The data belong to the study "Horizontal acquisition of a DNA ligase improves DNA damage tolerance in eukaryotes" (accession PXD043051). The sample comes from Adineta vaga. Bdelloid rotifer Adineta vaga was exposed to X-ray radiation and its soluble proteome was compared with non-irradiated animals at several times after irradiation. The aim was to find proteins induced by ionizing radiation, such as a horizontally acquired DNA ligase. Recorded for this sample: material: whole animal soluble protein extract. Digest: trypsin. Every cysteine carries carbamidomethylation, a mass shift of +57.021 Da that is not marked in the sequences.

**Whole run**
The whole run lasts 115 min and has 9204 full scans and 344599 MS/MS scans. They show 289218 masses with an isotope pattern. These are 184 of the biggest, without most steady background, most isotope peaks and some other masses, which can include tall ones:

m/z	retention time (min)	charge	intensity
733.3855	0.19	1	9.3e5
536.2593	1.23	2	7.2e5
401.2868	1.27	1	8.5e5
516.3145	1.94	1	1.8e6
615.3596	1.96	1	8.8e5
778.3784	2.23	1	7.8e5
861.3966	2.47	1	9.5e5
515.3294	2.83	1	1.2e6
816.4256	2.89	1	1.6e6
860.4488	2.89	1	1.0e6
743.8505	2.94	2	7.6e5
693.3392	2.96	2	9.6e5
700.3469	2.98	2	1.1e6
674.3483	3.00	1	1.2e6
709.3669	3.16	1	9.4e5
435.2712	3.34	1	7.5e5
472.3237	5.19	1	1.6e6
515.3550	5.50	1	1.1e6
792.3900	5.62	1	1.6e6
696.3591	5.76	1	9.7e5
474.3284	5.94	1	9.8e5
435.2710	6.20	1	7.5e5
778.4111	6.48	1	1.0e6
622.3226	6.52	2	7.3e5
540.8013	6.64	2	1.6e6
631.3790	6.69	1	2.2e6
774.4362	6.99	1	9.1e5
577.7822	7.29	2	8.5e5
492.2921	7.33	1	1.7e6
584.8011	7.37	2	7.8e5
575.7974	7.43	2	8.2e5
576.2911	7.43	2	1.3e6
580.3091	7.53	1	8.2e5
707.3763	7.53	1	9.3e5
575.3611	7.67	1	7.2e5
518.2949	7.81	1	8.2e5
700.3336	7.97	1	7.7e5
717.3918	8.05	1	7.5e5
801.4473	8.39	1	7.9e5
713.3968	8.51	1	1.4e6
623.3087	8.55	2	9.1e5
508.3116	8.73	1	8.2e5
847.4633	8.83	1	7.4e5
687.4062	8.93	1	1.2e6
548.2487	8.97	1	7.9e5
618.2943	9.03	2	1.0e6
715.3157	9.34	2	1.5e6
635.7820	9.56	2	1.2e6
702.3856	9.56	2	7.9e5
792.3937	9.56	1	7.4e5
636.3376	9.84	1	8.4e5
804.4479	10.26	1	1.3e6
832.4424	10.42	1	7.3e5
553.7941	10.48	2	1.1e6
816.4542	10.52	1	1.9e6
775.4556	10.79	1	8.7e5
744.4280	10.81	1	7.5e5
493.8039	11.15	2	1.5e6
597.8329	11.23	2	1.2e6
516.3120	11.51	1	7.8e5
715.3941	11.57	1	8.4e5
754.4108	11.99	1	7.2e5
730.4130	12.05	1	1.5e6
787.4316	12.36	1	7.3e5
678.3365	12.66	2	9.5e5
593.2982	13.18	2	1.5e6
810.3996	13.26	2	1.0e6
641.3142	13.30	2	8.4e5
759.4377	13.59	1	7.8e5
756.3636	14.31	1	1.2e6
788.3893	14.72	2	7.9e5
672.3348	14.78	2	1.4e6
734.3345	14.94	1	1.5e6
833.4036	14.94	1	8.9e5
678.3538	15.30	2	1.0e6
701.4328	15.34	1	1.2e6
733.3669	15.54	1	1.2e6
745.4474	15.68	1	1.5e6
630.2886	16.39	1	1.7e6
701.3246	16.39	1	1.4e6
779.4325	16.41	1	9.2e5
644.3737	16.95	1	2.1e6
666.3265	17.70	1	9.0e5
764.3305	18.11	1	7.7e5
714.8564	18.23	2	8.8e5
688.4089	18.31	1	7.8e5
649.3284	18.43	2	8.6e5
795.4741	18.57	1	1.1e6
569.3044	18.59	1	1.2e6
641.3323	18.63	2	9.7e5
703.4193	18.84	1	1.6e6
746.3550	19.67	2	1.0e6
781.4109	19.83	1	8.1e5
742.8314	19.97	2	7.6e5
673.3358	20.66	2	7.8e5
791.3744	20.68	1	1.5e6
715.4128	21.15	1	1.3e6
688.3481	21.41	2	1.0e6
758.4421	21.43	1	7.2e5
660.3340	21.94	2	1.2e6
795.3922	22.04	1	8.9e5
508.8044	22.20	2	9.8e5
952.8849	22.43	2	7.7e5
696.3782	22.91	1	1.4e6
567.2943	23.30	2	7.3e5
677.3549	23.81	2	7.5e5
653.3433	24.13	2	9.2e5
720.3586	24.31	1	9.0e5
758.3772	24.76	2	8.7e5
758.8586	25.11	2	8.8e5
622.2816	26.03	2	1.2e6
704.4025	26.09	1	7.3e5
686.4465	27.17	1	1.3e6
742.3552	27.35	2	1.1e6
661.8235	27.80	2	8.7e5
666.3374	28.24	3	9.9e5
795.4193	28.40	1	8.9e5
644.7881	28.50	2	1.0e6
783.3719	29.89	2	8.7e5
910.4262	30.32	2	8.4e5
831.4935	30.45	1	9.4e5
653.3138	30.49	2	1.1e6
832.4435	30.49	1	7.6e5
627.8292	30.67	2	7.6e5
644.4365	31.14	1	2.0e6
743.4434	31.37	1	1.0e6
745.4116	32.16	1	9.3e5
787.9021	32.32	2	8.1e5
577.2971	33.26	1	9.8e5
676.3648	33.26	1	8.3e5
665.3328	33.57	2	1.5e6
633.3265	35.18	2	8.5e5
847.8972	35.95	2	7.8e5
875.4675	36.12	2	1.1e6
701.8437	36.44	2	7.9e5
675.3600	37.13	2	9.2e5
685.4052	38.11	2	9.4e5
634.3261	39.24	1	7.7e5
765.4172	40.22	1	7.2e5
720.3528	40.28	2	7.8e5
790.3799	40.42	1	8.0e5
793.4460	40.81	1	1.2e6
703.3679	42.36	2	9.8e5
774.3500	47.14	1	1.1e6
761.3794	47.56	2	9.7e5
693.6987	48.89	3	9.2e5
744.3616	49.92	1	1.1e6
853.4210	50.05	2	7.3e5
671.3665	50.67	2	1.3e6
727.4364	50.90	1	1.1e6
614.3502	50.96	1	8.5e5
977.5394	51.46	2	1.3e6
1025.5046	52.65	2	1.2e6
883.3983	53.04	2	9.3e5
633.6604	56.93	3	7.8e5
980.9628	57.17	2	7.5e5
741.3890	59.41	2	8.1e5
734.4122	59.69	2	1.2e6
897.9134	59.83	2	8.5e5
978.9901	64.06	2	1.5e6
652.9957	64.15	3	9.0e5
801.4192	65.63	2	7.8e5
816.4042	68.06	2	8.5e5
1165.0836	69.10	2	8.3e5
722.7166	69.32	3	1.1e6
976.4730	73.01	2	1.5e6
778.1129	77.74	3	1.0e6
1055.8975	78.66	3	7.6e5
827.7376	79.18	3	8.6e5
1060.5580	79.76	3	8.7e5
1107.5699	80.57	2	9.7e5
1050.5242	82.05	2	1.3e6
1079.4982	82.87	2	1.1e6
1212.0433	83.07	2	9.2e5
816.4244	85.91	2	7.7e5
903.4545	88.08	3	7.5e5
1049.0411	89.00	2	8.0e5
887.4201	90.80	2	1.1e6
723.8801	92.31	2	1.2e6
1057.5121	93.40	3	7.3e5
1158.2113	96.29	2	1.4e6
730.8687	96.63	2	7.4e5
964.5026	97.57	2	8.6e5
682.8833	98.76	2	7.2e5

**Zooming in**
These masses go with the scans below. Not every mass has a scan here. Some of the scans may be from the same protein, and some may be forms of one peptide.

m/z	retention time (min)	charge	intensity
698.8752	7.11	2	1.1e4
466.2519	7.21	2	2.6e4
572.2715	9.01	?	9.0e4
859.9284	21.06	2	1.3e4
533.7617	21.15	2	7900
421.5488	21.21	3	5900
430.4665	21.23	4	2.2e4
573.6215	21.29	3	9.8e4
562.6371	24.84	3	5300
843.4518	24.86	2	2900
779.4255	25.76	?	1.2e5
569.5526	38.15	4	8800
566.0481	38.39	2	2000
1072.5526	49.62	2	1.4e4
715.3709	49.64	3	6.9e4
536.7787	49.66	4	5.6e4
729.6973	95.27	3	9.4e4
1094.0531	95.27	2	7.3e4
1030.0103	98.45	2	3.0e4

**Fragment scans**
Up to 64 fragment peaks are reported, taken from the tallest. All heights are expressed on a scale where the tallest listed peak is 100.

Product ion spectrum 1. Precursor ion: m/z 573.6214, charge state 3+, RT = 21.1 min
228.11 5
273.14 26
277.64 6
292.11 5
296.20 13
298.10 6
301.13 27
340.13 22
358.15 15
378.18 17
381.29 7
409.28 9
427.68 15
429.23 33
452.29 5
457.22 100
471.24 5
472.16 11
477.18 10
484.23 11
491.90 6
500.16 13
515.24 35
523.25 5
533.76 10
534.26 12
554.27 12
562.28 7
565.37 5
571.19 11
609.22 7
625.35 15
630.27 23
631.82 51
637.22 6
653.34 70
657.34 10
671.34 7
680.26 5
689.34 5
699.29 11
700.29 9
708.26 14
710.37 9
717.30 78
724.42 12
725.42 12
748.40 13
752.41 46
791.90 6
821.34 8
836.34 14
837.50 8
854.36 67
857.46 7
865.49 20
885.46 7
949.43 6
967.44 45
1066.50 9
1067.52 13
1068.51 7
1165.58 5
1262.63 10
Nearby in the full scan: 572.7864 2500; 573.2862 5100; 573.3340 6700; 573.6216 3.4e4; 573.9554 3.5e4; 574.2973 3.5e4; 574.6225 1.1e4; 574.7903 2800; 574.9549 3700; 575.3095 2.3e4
Peptide call: HYGVPVVLHSDHCAK, 0.99
Protein: fructose-bisphosphate aldolase (XAT740_LOCUS37046, A0A815PTE9, Adineta ricciae)
Assigned peaks: 273.14 is a2 | 277.64 is b5++ | 296.20 is int VPV | 298.10 is int HC | 301.13 is b2 | 358.15 is b3 | 378.18 is y3 | 409.28 is int PVVL | 427.68 is y7++ | 429.23 is a4 | 457.22 is b4 | 477.18 is int HSDH | 484.23 is y8++ | 500.16 is int SDHC | 515.24 is y4 | 533.76 is y9++ | 534.26 is y9++ isotope | 554.27 is b5 | 625.35 is a6 | 630.27 is y5 | 631.82 is y11++ | 653.34 is b6 | 671.34 is b12++ | 699.29 is y6-H2O | 717.30 is y6 | 724.42 is a7 | 752.41 is b7 | 836.34 is y7-H2O | 837.50 is a8 | 854.36 is y7 | 865.49 is b8 | 949.43 is y8-H2O | 967.44 is y8 | 1066.50 is y9 | 1165.58 is y10 | 1262.63 is y11

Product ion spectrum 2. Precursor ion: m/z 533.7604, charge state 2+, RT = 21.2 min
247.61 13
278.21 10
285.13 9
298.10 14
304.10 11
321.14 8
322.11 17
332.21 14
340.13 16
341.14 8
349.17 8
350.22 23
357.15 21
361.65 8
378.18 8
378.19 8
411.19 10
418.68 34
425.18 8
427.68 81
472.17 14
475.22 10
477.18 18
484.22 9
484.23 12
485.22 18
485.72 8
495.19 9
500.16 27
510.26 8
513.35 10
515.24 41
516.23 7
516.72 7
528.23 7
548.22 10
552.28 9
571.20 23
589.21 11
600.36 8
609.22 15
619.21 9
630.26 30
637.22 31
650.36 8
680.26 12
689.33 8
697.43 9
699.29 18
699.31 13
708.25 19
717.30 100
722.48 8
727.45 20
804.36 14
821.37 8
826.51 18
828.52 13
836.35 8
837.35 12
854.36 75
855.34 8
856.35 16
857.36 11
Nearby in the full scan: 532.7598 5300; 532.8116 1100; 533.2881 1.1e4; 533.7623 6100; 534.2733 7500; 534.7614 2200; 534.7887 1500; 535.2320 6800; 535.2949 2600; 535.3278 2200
Against scan 1, this peptide measures about 652.34 Da lighter. Shared peaks include scan 1's y3, y4, y5, y6, y7, y7++ and y8++.
Peptide call: VLHSDHCAK, 0.99
Protein: fructose-bisphosphate aldolase (XAT740_LOCUS37046, A0A815PTE9, Adineta ricciae)
Assigned peaks: 332.21 is b3-H2O | 340.13 is int HSD | 350.22 is b3 | 378.18 is y3 | 418.68 is y7-H2O++ | 425.18 is b7++ | 427.68 is y7++ | 475.22 is y8-H2O++ | 477.18 is int HSDH | 484.23 is y8++ | 500.16 is int SDHC | 515.24 is y4 | 552.28 is b5 | 630.26 is y5 | 689.33 is b6 | 699.29 is y6-H2O | 717.30 is y6 | 836.35 is y7-H2O | 854.36 is y7

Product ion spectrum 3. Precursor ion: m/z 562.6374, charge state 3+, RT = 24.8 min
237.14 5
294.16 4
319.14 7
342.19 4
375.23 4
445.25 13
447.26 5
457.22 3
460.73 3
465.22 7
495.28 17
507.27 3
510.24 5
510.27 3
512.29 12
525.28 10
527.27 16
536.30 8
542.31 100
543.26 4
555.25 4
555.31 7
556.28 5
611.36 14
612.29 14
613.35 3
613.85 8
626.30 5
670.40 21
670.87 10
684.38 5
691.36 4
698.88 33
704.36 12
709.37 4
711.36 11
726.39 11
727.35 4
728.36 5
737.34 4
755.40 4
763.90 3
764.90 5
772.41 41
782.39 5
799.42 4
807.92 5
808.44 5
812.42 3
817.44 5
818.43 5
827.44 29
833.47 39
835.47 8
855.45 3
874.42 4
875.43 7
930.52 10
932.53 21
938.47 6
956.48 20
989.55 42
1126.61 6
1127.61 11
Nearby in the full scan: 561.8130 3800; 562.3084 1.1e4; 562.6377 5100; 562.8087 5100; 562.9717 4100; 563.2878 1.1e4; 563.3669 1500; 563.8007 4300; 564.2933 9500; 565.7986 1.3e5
Peptide call: AAFGNVHGVYKPGNVR, 0.99
Protein: fructose-bisphosphate aldolase (XAT740_LOCUS37046, A0A815PTE9, Adineta ricciae)
Assigned peaks: 237.14 is int VH | 294.16 is int VHG | 319.14 is int FGN | 445.25 is y4 | 457.22 is int HGVY | 495.28 is y9++ | 525.28 is y5-NH3 | 542.31 is y5 | 543.26 is b6-NH3 | 555.31 is y10-NH3++ | 613.35 is y11++ | 670.40 is y6 | 698.88 is y13++ | 737.34 is b8-NH3 | 763.90 is y14-NH3++ | 772.41 is y14++ | 799.42 is y15-NH3++ | 807.92 is y15++ | 833.47 is y7 | 932.53 is y8 | 989.55 is y9 | 1126.61 is y10

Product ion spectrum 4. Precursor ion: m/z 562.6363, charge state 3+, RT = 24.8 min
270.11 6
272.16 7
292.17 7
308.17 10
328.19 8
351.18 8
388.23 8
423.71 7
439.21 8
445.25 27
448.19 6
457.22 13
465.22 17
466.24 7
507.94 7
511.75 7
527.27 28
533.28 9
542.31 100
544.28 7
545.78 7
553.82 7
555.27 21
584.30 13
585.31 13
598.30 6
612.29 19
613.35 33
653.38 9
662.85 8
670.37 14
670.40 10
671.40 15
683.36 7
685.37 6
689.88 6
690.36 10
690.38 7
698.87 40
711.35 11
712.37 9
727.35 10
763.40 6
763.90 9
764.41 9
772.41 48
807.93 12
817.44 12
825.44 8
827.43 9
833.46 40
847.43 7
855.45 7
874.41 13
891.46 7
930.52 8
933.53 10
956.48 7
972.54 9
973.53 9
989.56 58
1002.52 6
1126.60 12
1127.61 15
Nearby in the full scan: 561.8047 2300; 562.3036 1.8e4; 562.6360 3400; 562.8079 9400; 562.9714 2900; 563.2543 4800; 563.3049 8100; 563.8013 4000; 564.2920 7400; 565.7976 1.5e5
Same precursor as scan 3 and at about the same time. Recurring here: that scan's y6, y7, y9, y10, y11++, y13++, y14++ and y15++.
Peptide call: AAFGNVHGVYKPGNVR, 0.99
Protein: fructose-bisphosphate aldolase (XAT740_LOCUS37046, A0A815PTE9, Adineta ricciae)
Assigned peaks: 292.17 is int YK | 388.23 is y3 | 445.25 is y4 | 457.22 is int HGVY | 542.31 is y5 | 613.35 is y11++ | 653.38 is y6-NH3 | 670.37 is y12++ | 670.40 is y6 | 690.36 is y13-NH3++ | 698.87 is y13++ | 763.90 is y14-NH3++ | 772.41 is y14++ | 807.93 is y15++ | 833.46 is y7 | 972.54 is y9-NH3 | 973.53 is y9-NH3 isotope | 989.56 is y9 | 1126.60 is y10

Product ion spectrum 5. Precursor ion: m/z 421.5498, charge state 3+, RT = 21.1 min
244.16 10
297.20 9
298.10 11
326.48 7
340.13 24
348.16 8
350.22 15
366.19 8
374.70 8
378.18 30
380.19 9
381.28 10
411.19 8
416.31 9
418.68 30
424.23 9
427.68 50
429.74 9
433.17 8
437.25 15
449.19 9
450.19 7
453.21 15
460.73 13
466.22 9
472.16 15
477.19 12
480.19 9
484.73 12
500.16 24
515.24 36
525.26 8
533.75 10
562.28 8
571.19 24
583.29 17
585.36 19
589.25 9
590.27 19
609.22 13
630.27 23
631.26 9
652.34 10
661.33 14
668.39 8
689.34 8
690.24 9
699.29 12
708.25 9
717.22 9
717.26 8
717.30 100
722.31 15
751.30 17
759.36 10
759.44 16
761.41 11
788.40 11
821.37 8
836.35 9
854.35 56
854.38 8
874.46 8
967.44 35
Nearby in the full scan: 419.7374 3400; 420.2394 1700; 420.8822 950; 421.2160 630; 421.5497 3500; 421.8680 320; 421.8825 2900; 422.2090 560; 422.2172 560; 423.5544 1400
Compared with scan 2, the neutral mass is about 196.12 Da heavier. Recurring here: that scan's y3, y4, y5, y6, y7 and y7++.
Peptide call: PVVLHSDHCAK, 0.99
Protein: fructose-bisphosphate aldolase (XAT740_LOCUS37046, A0A815PTE9, Adineta ricciae)
Assigned peaks: 298.10 is int HC | 350.22 is int VLH | 378.18 is y3 | 418.68 is y7-H2O++ | 427.68 is y7++ | 437.25 is int VLHS | 453.21 is int LHSD | 477.19 is int HSDH | 515.24 is y4 | 525.26 is y9-NH3++ | 533.75 is y9++ | 583.29 is y10++ | 630.27 is y5 | 699.29 is y6-H2O | 717.30 is y6 | 836.35 is y7-H2O | 854.35 is y7 | 967.44 is y8

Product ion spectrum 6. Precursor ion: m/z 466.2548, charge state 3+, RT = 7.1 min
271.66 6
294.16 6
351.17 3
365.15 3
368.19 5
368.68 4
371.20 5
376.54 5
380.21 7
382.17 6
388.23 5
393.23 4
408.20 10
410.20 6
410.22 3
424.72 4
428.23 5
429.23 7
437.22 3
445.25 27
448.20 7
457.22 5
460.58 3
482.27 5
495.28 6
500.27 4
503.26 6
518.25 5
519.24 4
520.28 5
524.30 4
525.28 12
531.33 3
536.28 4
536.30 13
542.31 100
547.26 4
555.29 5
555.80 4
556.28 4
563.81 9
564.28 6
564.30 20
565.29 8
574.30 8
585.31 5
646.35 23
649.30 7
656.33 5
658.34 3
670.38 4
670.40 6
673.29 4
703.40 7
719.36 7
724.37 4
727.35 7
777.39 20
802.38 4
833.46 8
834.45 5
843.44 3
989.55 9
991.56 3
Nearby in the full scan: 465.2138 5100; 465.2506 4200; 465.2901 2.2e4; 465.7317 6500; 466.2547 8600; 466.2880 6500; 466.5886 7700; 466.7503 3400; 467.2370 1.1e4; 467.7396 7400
Relative to scan 4, this peptide measures about 289.14 Da lighter. The peaks in common include scan 4's y3, y4, y5, y6, y7 and y9.
Peptide call: GNVHGVYKPGNVR, 0.99
Protein: fructose-bisphosphate aldolase (XAT740_LOCUS37046, A0A815PTE9, Adineta ricciae)
Assigned peaks: 271.66 is y5++ | 294.16 is int VHG | 368.19 is int PGNV | 371.20 is y3-NH3 | 380.21 is a4 | 388.23 is y3 | 393.23 is int VHGV | 408.20 is b4 | 428.23 is b8++ | 445.25 is y4 | 448.20 is b5-NH3 | 457.22 is int HGVY | 460.58 is precursor-NH3+++ | 495.28 is y9++ | 525.28 is y5-NH3 | 542.31 is y5 | 547.26 is b6-NH3 | 555.29 is y10-NH3++ | 563.81 is y10++ | 564.30 is b6 | 670.40 is y6 | 727.35 is b7 | 833.46 is y7 | 989.55 is y9

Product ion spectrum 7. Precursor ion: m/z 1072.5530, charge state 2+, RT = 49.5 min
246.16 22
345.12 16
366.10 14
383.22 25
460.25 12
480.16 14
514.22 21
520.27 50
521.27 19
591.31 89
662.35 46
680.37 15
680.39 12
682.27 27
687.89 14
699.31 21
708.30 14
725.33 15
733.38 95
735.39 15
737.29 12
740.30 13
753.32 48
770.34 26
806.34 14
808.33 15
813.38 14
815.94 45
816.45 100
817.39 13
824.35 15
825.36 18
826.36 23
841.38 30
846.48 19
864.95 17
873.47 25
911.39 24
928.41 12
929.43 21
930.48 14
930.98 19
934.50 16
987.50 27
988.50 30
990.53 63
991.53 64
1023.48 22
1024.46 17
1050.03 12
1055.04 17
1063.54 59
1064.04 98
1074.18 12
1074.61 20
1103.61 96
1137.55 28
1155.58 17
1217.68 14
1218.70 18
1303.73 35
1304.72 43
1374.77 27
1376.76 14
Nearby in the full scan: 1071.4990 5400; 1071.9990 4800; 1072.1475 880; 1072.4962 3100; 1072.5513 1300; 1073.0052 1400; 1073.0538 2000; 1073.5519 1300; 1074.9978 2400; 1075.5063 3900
Peptide call: no reliable match

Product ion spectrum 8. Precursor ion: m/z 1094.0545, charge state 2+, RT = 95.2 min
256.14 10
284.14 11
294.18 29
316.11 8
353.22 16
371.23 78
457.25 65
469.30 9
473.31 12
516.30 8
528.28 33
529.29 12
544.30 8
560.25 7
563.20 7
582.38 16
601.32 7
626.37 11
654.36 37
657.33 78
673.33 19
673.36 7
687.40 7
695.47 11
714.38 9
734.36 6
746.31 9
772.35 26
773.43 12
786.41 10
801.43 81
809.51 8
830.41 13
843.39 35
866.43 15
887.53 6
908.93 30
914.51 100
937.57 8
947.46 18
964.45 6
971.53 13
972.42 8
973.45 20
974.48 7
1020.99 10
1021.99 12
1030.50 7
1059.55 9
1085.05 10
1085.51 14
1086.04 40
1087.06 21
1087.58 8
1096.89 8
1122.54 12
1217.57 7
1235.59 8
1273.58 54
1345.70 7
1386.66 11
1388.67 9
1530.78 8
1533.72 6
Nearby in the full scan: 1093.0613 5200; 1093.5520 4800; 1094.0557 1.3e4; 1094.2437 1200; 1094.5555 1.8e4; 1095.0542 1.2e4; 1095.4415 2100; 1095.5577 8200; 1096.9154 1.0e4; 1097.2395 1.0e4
Peptide call: unknown

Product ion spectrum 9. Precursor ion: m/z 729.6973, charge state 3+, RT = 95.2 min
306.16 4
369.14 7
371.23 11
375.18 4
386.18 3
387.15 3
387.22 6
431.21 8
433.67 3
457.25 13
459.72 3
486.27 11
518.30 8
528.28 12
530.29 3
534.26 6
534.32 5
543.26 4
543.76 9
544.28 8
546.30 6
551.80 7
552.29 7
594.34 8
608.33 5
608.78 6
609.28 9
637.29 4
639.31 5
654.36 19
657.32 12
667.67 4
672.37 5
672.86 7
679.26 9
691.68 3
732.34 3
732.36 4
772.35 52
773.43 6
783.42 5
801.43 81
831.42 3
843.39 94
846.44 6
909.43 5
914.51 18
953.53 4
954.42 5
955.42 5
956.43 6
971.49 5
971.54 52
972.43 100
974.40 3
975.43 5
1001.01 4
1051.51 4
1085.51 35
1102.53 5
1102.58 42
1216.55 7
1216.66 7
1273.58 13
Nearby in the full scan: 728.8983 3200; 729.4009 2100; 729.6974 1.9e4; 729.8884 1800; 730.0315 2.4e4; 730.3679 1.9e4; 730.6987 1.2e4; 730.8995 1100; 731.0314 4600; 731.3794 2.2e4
Peptide call: no peptide assigned

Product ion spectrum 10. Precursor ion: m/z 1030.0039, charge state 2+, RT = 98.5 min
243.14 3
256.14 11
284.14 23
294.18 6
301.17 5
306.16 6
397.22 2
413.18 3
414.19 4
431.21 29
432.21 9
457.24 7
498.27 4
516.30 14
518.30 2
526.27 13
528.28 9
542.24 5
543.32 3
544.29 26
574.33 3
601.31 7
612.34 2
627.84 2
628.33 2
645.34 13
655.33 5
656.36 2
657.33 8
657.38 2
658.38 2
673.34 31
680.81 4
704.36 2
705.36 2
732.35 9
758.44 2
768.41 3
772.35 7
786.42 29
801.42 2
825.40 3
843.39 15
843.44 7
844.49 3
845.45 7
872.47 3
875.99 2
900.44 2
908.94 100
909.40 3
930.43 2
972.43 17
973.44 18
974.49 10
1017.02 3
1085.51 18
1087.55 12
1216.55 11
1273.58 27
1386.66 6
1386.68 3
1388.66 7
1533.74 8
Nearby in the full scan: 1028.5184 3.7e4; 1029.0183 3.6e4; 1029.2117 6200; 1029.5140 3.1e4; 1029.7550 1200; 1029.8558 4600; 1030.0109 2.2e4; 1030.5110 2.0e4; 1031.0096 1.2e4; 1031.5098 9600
Peptide call: unidentified

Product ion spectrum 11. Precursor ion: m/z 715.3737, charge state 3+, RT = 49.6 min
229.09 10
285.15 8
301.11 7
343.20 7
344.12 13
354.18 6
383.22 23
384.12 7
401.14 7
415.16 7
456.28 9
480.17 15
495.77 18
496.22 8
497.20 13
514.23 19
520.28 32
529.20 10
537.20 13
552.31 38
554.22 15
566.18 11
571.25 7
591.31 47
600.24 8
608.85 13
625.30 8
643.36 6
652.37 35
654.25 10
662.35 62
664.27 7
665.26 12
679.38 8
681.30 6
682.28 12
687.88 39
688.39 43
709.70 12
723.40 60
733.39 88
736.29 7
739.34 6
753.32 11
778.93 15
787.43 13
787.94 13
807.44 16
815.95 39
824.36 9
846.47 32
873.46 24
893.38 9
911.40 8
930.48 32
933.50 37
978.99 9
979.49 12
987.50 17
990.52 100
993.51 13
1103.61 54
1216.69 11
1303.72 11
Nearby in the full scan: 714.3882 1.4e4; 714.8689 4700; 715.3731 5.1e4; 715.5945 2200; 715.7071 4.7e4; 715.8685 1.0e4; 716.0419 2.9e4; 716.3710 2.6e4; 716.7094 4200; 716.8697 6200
Peptide call: not identified

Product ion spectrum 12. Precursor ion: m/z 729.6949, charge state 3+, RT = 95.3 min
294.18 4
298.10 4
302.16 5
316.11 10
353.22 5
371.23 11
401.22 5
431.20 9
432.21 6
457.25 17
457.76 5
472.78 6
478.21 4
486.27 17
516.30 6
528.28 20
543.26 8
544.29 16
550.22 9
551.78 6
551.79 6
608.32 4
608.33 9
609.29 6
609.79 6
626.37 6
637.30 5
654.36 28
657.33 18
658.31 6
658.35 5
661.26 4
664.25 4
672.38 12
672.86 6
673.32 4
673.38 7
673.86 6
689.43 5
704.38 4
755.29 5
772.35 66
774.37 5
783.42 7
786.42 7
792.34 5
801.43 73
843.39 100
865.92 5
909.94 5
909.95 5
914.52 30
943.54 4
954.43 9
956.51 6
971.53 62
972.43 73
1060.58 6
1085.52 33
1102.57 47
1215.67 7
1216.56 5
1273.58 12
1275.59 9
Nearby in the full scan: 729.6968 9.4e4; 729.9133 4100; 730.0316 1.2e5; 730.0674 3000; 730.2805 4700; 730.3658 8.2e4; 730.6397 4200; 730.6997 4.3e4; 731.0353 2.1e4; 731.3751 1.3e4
Peptide call: none found

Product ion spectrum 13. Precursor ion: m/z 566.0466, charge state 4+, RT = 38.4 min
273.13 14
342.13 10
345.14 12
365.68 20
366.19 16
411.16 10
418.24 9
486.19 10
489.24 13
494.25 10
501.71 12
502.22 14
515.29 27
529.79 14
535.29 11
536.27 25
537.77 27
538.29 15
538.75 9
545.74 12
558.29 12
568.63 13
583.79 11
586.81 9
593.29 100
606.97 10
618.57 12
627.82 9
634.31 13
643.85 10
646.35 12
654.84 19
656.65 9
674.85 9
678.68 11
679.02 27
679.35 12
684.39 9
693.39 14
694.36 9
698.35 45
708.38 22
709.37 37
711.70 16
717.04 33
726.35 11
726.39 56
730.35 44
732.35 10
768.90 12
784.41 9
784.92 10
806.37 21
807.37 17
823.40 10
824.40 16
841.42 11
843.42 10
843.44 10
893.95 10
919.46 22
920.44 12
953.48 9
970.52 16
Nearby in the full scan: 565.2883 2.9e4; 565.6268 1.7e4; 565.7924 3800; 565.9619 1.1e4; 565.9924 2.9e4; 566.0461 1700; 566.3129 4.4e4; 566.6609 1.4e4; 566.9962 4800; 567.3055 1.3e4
Peptide call: LNSKDDRPVFLVFHGGSGSTK, 0.75
Protein: fructose-bisphosphate aldolase (XAT740_LOCUS37046, A0A815PTE9, Adineta ricciae), if the peptide is right
Assigned peaks: 365.68 is y8++ | 536.27 is y6 | 537.77 is y20++++ | 558.29 is b5 | 568.63 is y16+++ | 586.81 is b10++ | 593.29 is y7 | 606.97 is y17+++ | 678.68 is y19+++ | 730.35 is y8 | 843.44 is y16-H2O++

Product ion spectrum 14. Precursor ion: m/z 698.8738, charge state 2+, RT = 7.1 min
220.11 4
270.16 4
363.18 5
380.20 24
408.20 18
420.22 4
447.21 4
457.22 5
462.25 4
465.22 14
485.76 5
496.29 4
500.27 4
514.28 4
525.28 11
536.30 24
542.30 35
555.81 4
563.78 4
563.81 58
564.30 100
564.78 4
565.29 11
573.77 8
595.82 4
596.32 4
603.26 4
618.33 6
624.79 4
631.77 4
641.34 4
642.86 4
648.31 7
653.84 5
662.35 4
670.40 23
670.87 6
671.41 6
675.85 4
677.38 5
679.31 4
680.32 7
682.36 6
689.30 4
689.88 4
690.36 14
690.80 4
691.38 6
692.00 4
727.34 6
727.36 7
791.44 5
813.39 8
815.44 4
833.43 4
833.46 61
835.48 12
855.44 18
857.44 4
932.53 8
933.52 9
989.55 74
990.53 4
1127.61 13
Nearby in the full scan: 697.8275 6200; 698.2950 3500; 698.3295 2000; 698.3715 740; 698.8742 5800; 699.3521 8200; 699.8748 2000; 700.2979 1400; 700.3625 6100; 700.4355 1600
The same neutral mass as scan 6, in a different charge state and at about the same time. Recurring here: scan 6's b4, b7, y5, y6, y7, y9 and y10++.
Peptide call: GNVHGVYKPGNVR, 0.99
Protein: fructose-bisphosphate aldolase (XAT740_LOCUS37046, A0A815PTE9, Adineta ricciae)
Assigned peaks: 380.20 is a4 | 408.20 is b4 | 447.21 is b5-H2O | 457.22 is int HGVY | 465.22 is b5 | 525.28 is y5-NH3 | 542.30 is y5 | 563.81 is y10++ | 670.40 is y6 | 689.88 is precursor-H2O++ | 690.36 is precursor-NH3++ | 727.36 is b7 | 833.46 is y7 | 855.44 is b8 | 932.53 is y8 | 933.52 is y8 isotope | 989.55 is y9

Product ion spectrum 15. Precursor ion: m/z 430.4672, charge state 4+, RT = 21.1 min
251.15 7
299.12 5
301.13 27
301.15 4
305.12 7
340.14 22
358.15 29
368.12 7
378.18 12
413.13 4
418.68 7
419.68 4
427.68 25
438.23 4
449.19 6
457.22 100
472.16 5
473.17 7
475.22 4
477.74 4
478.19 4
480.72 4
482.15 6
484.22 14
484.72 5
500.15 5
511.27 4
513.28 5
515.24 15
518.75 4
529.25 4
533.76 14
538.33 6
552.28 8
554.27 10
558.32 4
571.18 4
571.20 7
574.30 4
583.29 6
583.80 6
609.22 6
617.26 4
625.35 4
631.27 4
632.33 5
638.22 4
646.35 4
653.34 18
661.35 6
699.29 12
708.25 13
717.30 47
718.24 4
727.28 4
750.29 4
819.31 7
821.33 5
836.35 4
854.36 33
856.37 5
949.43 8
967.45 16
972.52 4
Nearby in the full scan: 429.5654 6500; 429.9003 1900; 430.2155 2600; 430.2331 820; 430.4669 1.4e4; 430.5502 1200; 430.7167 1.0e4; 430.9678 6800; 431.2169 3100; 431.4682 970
Same neutral mass as scan 1, in a different charge state and at about the same time. Recurring here: that scan's y3, y4, y6, y7, y7++, y8, y8++ and y9++.
Peptide call: HYGVPVVLHSDHCAK, 0.99
Protein: fructose-bisphosphate aldolase (XAT740_LOCUS37046, A0A815PTE9, Adineta ricciae)
Assigned peaks: 251.15 is int LH | 301.13 is b2 | 340.14 is b3-H2O | 358.15 is b3 | 378.18 is y3 | 427.68 is y7++ | 457.22 is b4 | 475.22 is y8-H2O++ | 484.22 is y8++ | 500.15 is int SDHC | 515.24 is y4 | 533.76 is y9++ | 554.27 is b5 | 574.30 is y10-H2O++ | 583.29 is y10++ | 625.35 is a6 | 653.34 is b6 | 699.29 is y6-H2O | 717.30 is y6 | 836.35 is y7-H2O | 854.36 is y7 | 949.43 is y8-H2O | 967.45 is y8

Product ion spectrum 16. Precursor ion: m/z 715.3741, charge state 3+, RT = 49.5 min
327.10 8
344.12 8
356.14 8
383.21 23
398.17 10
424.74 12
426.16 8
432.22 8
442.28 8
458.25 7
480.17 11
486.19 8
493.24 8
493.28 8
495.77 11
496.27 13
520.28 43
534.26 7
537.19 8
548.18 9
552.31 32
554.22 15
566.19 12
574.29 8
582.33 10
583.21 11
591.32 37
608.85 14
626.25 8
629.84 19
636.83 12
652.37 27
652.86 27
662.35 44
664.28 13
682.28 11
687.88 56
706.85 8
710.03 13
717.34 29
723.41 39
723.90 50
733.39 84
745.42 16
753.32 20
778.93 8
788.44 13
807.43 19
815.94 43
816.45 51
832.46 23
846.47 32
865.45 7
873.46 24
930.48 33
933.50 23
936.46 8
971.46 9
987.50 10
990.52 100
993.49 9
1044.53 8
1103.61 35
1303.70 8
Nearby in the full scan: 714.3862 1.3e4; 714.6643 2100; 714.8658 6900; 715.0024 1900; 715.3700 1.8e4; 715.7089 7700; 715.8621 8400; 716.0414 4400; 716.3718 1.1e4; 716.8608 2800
Peptide call: none found

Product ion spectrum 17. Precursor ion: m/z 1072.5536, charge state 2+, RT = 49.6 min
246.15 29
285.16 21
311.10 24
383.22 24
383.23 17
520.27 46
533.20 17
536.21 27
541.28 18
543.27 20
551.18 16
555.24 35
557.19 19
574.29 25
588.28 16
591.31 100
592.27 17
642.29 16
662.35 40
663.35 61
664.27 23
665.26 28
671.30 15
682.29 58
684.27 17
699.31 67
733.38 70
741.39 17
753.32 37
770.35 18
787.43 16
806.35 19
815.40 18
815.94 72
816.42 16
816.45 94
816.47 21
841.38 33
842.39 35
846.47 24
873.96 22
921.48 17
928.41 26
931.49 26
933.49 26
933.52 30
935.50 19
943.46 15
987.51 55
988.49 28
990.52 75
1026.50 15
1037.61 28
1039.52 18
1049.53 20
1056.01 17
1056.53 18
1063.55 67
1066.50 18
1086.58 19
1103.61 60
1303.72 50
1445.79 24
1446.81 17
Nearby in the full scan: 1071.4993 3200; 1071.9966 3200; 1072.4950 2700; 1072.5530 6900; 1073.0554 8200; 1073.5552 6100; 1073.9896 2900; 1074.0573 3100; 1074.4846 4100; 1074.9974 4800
Peptide call: not identified

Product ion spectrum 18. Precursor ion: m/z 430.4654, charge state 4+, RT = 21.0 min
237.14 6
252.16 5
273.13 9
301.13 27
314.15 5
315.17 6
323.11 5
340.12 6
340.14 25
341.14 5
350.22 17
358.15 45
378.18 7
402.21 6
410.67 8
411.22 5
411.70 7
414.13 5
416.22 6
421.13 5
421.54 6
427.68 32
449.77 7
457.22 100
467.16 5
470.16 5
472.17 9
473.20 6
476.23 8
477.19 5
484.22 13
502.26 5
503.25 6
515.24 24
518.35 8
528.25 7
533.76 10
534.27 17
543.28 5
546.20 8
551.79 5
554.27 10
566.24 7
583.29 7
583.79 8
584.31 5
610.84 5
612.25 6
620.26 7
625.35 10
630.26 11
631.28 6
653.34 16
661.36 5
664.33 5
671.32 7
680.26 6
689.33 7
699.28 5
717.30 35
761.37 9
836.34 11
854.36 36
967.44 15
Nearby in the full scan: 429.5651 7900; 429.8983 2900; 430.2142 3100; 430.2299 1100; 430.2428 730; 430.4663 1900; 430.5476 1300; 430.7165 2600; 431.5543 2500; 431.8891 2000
The same precursor as scan 15 and at about the same time. The peaks in common include that scan's y4, y6, y7, y7++, y8, y8++, y9++ and y10++.
Peptide call: HYGVPVVLHSDHCAK, 0.99
Protein: fructose-bisphosphate aldolase (XAT740_LOCUS37046, A0A815PTE9, Adineta ricciae)
Assigned peaks: 273.13 is a2 | 301.13 is b2 | 340.12 is int HSD | 340.14 is b3-H2O | 350.22 is int VLH | 358.15 is b3 | 378.18 is y3 | 402.21 is b11+++ | 421.54 is y11+++ | 427.68 is y7++ | 457.22 is b4 | 484.22 is y8++ | 515.24 is y4 | 533.76 is y9++ | 554.27 is b5 | 583.29 is y10++ | 583.79 is y10++ isotope | 612.25 is y5-H2O | 630.26 is y5 | 653.34 is b6 | 699.28 is y6-H2O | 717.30 is y6 | 836.34 is y7-H2O | 854.36 is y7 | 967.44 is y8

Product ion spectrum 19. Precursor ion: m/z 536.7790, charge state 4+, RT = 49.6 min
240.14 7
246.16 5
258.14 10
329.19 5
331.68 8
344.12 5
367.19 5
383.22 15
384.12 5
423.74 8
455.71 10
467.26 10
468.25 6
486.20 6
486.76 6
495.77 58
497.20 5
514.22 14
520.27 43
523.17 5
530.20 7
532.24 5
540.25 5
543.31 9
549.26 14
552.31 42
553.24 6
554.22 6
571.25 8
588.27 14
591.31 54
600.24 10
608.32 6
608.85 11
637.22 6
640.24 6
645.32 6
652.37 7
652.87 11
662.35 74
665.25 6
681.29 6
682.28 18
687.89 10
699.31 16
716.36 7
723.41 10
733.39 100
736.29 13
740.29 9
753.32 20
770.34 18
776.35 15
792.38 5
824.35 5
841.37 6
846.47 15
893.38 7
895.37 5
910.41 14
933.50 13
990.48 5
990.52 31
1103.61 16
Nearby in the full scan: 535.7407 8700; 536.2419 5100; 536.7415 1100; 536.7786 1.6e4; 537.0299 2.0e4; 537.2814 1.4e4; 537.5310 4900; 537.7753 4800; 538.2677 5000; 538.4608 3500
Peptide call: no peptide assigned

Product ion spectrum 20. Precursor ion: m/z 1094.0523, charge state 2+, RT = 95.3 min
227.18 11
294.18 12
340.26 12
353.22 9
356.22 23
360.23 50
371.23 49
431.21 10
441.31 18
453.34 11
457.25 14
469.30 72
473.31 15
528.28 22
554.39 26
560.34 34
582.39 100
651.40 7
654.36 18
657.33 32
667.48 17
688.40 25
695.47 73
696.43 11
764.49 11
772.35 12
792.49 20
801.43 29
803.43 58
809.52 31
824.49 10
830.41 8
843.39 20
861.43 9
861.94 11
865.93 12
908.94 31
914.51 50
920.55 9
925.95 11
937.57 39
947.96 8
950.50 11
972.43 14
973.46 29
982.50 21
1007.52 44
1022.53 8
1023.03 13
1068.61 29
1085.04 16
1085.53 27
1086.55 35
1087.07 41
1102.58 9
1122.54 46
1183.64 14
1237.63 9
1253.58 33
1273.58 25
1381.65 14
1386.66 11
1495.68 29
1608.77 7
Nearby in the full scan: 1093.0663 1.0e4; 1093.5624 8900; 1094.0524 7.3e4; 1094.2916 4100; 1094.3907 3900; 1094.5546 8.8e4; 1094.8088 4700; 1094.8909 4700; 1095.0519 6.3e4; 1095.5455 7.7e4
Peptide call: unassigned

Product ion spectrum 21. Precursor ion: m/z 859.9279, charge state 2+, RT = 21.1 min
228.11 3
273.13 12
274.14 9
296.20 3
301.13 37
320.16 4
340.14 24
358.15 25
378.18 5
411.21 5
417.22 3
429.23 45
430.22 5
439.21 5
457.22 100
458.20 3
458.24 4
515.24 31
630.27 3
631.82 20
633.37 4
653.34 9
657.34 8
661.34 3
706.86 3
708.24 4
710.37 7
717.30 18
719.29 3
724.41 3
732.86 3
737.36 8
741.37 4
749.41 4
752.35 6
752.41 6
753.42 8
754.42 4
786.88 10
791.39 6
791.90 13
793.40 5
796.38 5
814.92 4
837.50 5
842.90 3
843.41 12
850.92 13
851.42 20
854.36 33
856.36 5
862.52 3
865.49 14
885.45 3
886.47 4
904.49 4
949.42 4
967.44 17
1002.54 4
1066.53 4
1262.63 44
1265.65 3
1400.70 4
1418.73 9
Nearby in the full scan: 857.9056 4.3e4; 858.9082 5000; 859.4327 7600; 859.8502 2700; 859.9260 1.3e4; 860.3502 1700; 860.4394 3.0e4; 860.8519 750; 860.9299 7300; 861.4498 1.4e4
Same neutral mass as scan 1, at another charge and at about the same time. The peaks in common include scan 1's y4, y5, y6, y7, y8, y9, y11 and y11++.
Peptide call: HYGVPVVLHSDHCAK, 0.99
Protein: fructose-bisphosphate aldolase (XAT740_LOCUS37046, A0A815PTE9, Adineta ricciae)
Assigned peaks: 273.13 is a2 | 296.20 is int VPV | 301.13 is b2 | 320.16 is int YGV | 340.14 is b3-H2O | 358.15 is b3 | 378.18 is y3 | 417.22 is int YGVP | 429.23 is a4 | 439.21 is b4-H2O | 457.22 is b4 | 515.24 is y4 | 630.27 is y5 | 631.82 is y11++ | 633.37 is int PVVLHS | 653.34 is b6 | 717.30 is y6 | 724.41 is a7 | 752.41 is b7 | 786.88 is b14++ | 791.39 is y14++ | 837.50 is a8 | 850.92 is precursor-H2O++ | 851.42 is precursor-NH3++ | 854.36 is y7 | 865.49 is b8 | 949.42 is y8-H2O | 967.44 is y8 | 1002.54 is b9 | 1066.53 is y9 | 1262.63 is y11 | 1400.70 is y13-H2O | 1418.73 is y13

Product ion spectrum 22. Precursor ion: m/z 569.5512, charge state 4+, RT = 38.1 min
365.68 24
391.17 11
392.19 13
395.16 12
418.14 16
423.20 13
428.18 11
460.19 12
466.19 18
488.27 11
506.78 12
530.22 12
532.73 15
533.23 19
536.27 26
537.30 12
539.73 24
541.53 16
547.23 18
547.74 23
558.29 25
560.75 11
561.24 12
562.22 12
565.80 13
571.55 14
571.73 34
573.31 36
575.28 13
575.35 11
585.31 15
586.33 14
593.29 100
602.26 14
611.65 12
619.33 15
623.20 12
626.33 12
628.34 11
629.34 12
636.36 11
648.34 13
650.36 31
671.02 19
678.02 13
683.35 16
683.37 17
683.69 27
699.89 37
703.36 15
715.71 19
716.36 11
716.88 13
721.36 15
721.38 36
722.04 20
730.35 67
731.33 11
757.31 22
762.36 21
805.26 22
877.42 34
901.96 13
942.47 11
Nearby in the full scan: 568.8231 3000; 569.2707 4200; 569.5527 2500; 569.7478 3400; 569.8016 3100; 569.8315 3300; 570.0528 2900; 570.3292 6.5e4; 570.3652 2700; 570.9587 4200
Peptide call: unknown

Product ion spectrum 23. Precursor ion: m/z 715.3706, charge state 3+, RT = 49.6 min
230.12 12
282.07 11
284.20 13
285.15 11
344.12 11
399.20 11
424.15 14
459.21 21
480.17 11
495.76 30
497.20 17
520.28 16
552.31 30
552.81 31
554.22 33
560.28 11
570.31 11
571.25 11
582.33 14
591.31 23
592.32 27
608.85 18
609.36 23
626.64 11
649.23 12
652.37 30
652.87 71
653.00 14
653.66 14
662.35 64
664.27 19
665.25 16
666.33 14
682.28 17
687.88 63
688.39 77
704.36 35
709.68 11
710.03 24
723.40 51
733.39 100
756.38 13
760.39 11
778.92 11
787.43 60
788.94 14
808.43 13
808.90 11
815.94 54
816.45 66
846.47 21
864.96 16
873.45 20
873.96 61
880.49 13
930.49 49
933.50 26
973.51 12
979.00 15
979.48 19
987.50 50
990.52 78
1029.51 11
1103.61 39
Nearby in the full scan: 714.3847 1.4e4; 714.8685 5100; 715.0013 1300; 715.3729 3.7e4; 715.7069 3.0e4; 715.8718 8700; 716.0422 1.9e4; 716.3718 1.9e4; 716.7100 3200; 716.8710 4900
Peptide call: no peptide assigned

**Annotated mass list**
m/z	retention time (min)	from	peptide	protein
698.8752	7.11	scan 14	GNVHGVYKPGNVR	fructose-bisphosphate aldolase (A0A815PTE9)
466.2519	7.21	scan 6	GNVHGVYKPGNVR	fructose-bisphosphate aldolase (A0A815PTE9)
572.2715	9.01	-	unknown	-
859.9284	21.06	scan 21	HYGVPVVLHSDHCAK	fructose-bisphosphate aldolase (A0A815PTE9)
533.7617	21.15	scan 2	VLHSDHCAK	fructose-bisphosphate aldolase (A0A815PTE9)
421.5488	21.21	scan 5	PVVLHSDHCAK	fructose-bisphosphate aldolase (A0A815PTE9)
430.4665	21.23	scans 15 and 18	HYGVPVVLHSDHCAK	fructose-bisphosphate aldolase (A0A815PTE9)
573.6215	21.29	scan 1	HYGVPVVLHSDHCAK	fructose-bisphosphate aldolase (A0A815PTE9)
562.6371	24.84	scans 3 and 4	AAFGNVHGVYKPGNVR	fructose-bisphosphate aldolase (A0A815PTE9)
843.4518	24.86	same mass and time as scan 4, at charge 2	AAFGNVHGVYKPGNVR	fructose-bisphosphate aldolase (A0A815PTE9)
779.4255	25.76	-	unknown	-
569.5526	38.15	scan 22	unknown	-
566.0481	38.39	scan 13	LNSKDDRPVFLVFHGGSGSTK (uncertain)	fructose-bisphosphate aldolase (A0A815PTE9), if the peptide is right
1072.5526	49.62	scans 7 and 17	unknown	-
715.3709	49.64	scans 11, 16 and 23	unknown	-
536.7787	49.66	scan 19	unknown	-
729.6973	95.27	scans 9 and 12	unknown	-
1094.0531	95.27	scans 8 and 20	unknown	-
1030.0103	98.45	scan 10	unknown	-

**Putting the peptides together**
- Scans 1, 2, 3, 4, 5, 6, 14, 15, 18 and 21: 5 peptides of fructose-bisphosphate aldolase (XAT740_LOCUS37046, A0A815PTE9, Adineta ricciae). These scans cover residues 98-112 and 219-234 of its 355 residues. Scan 13 may belong here too.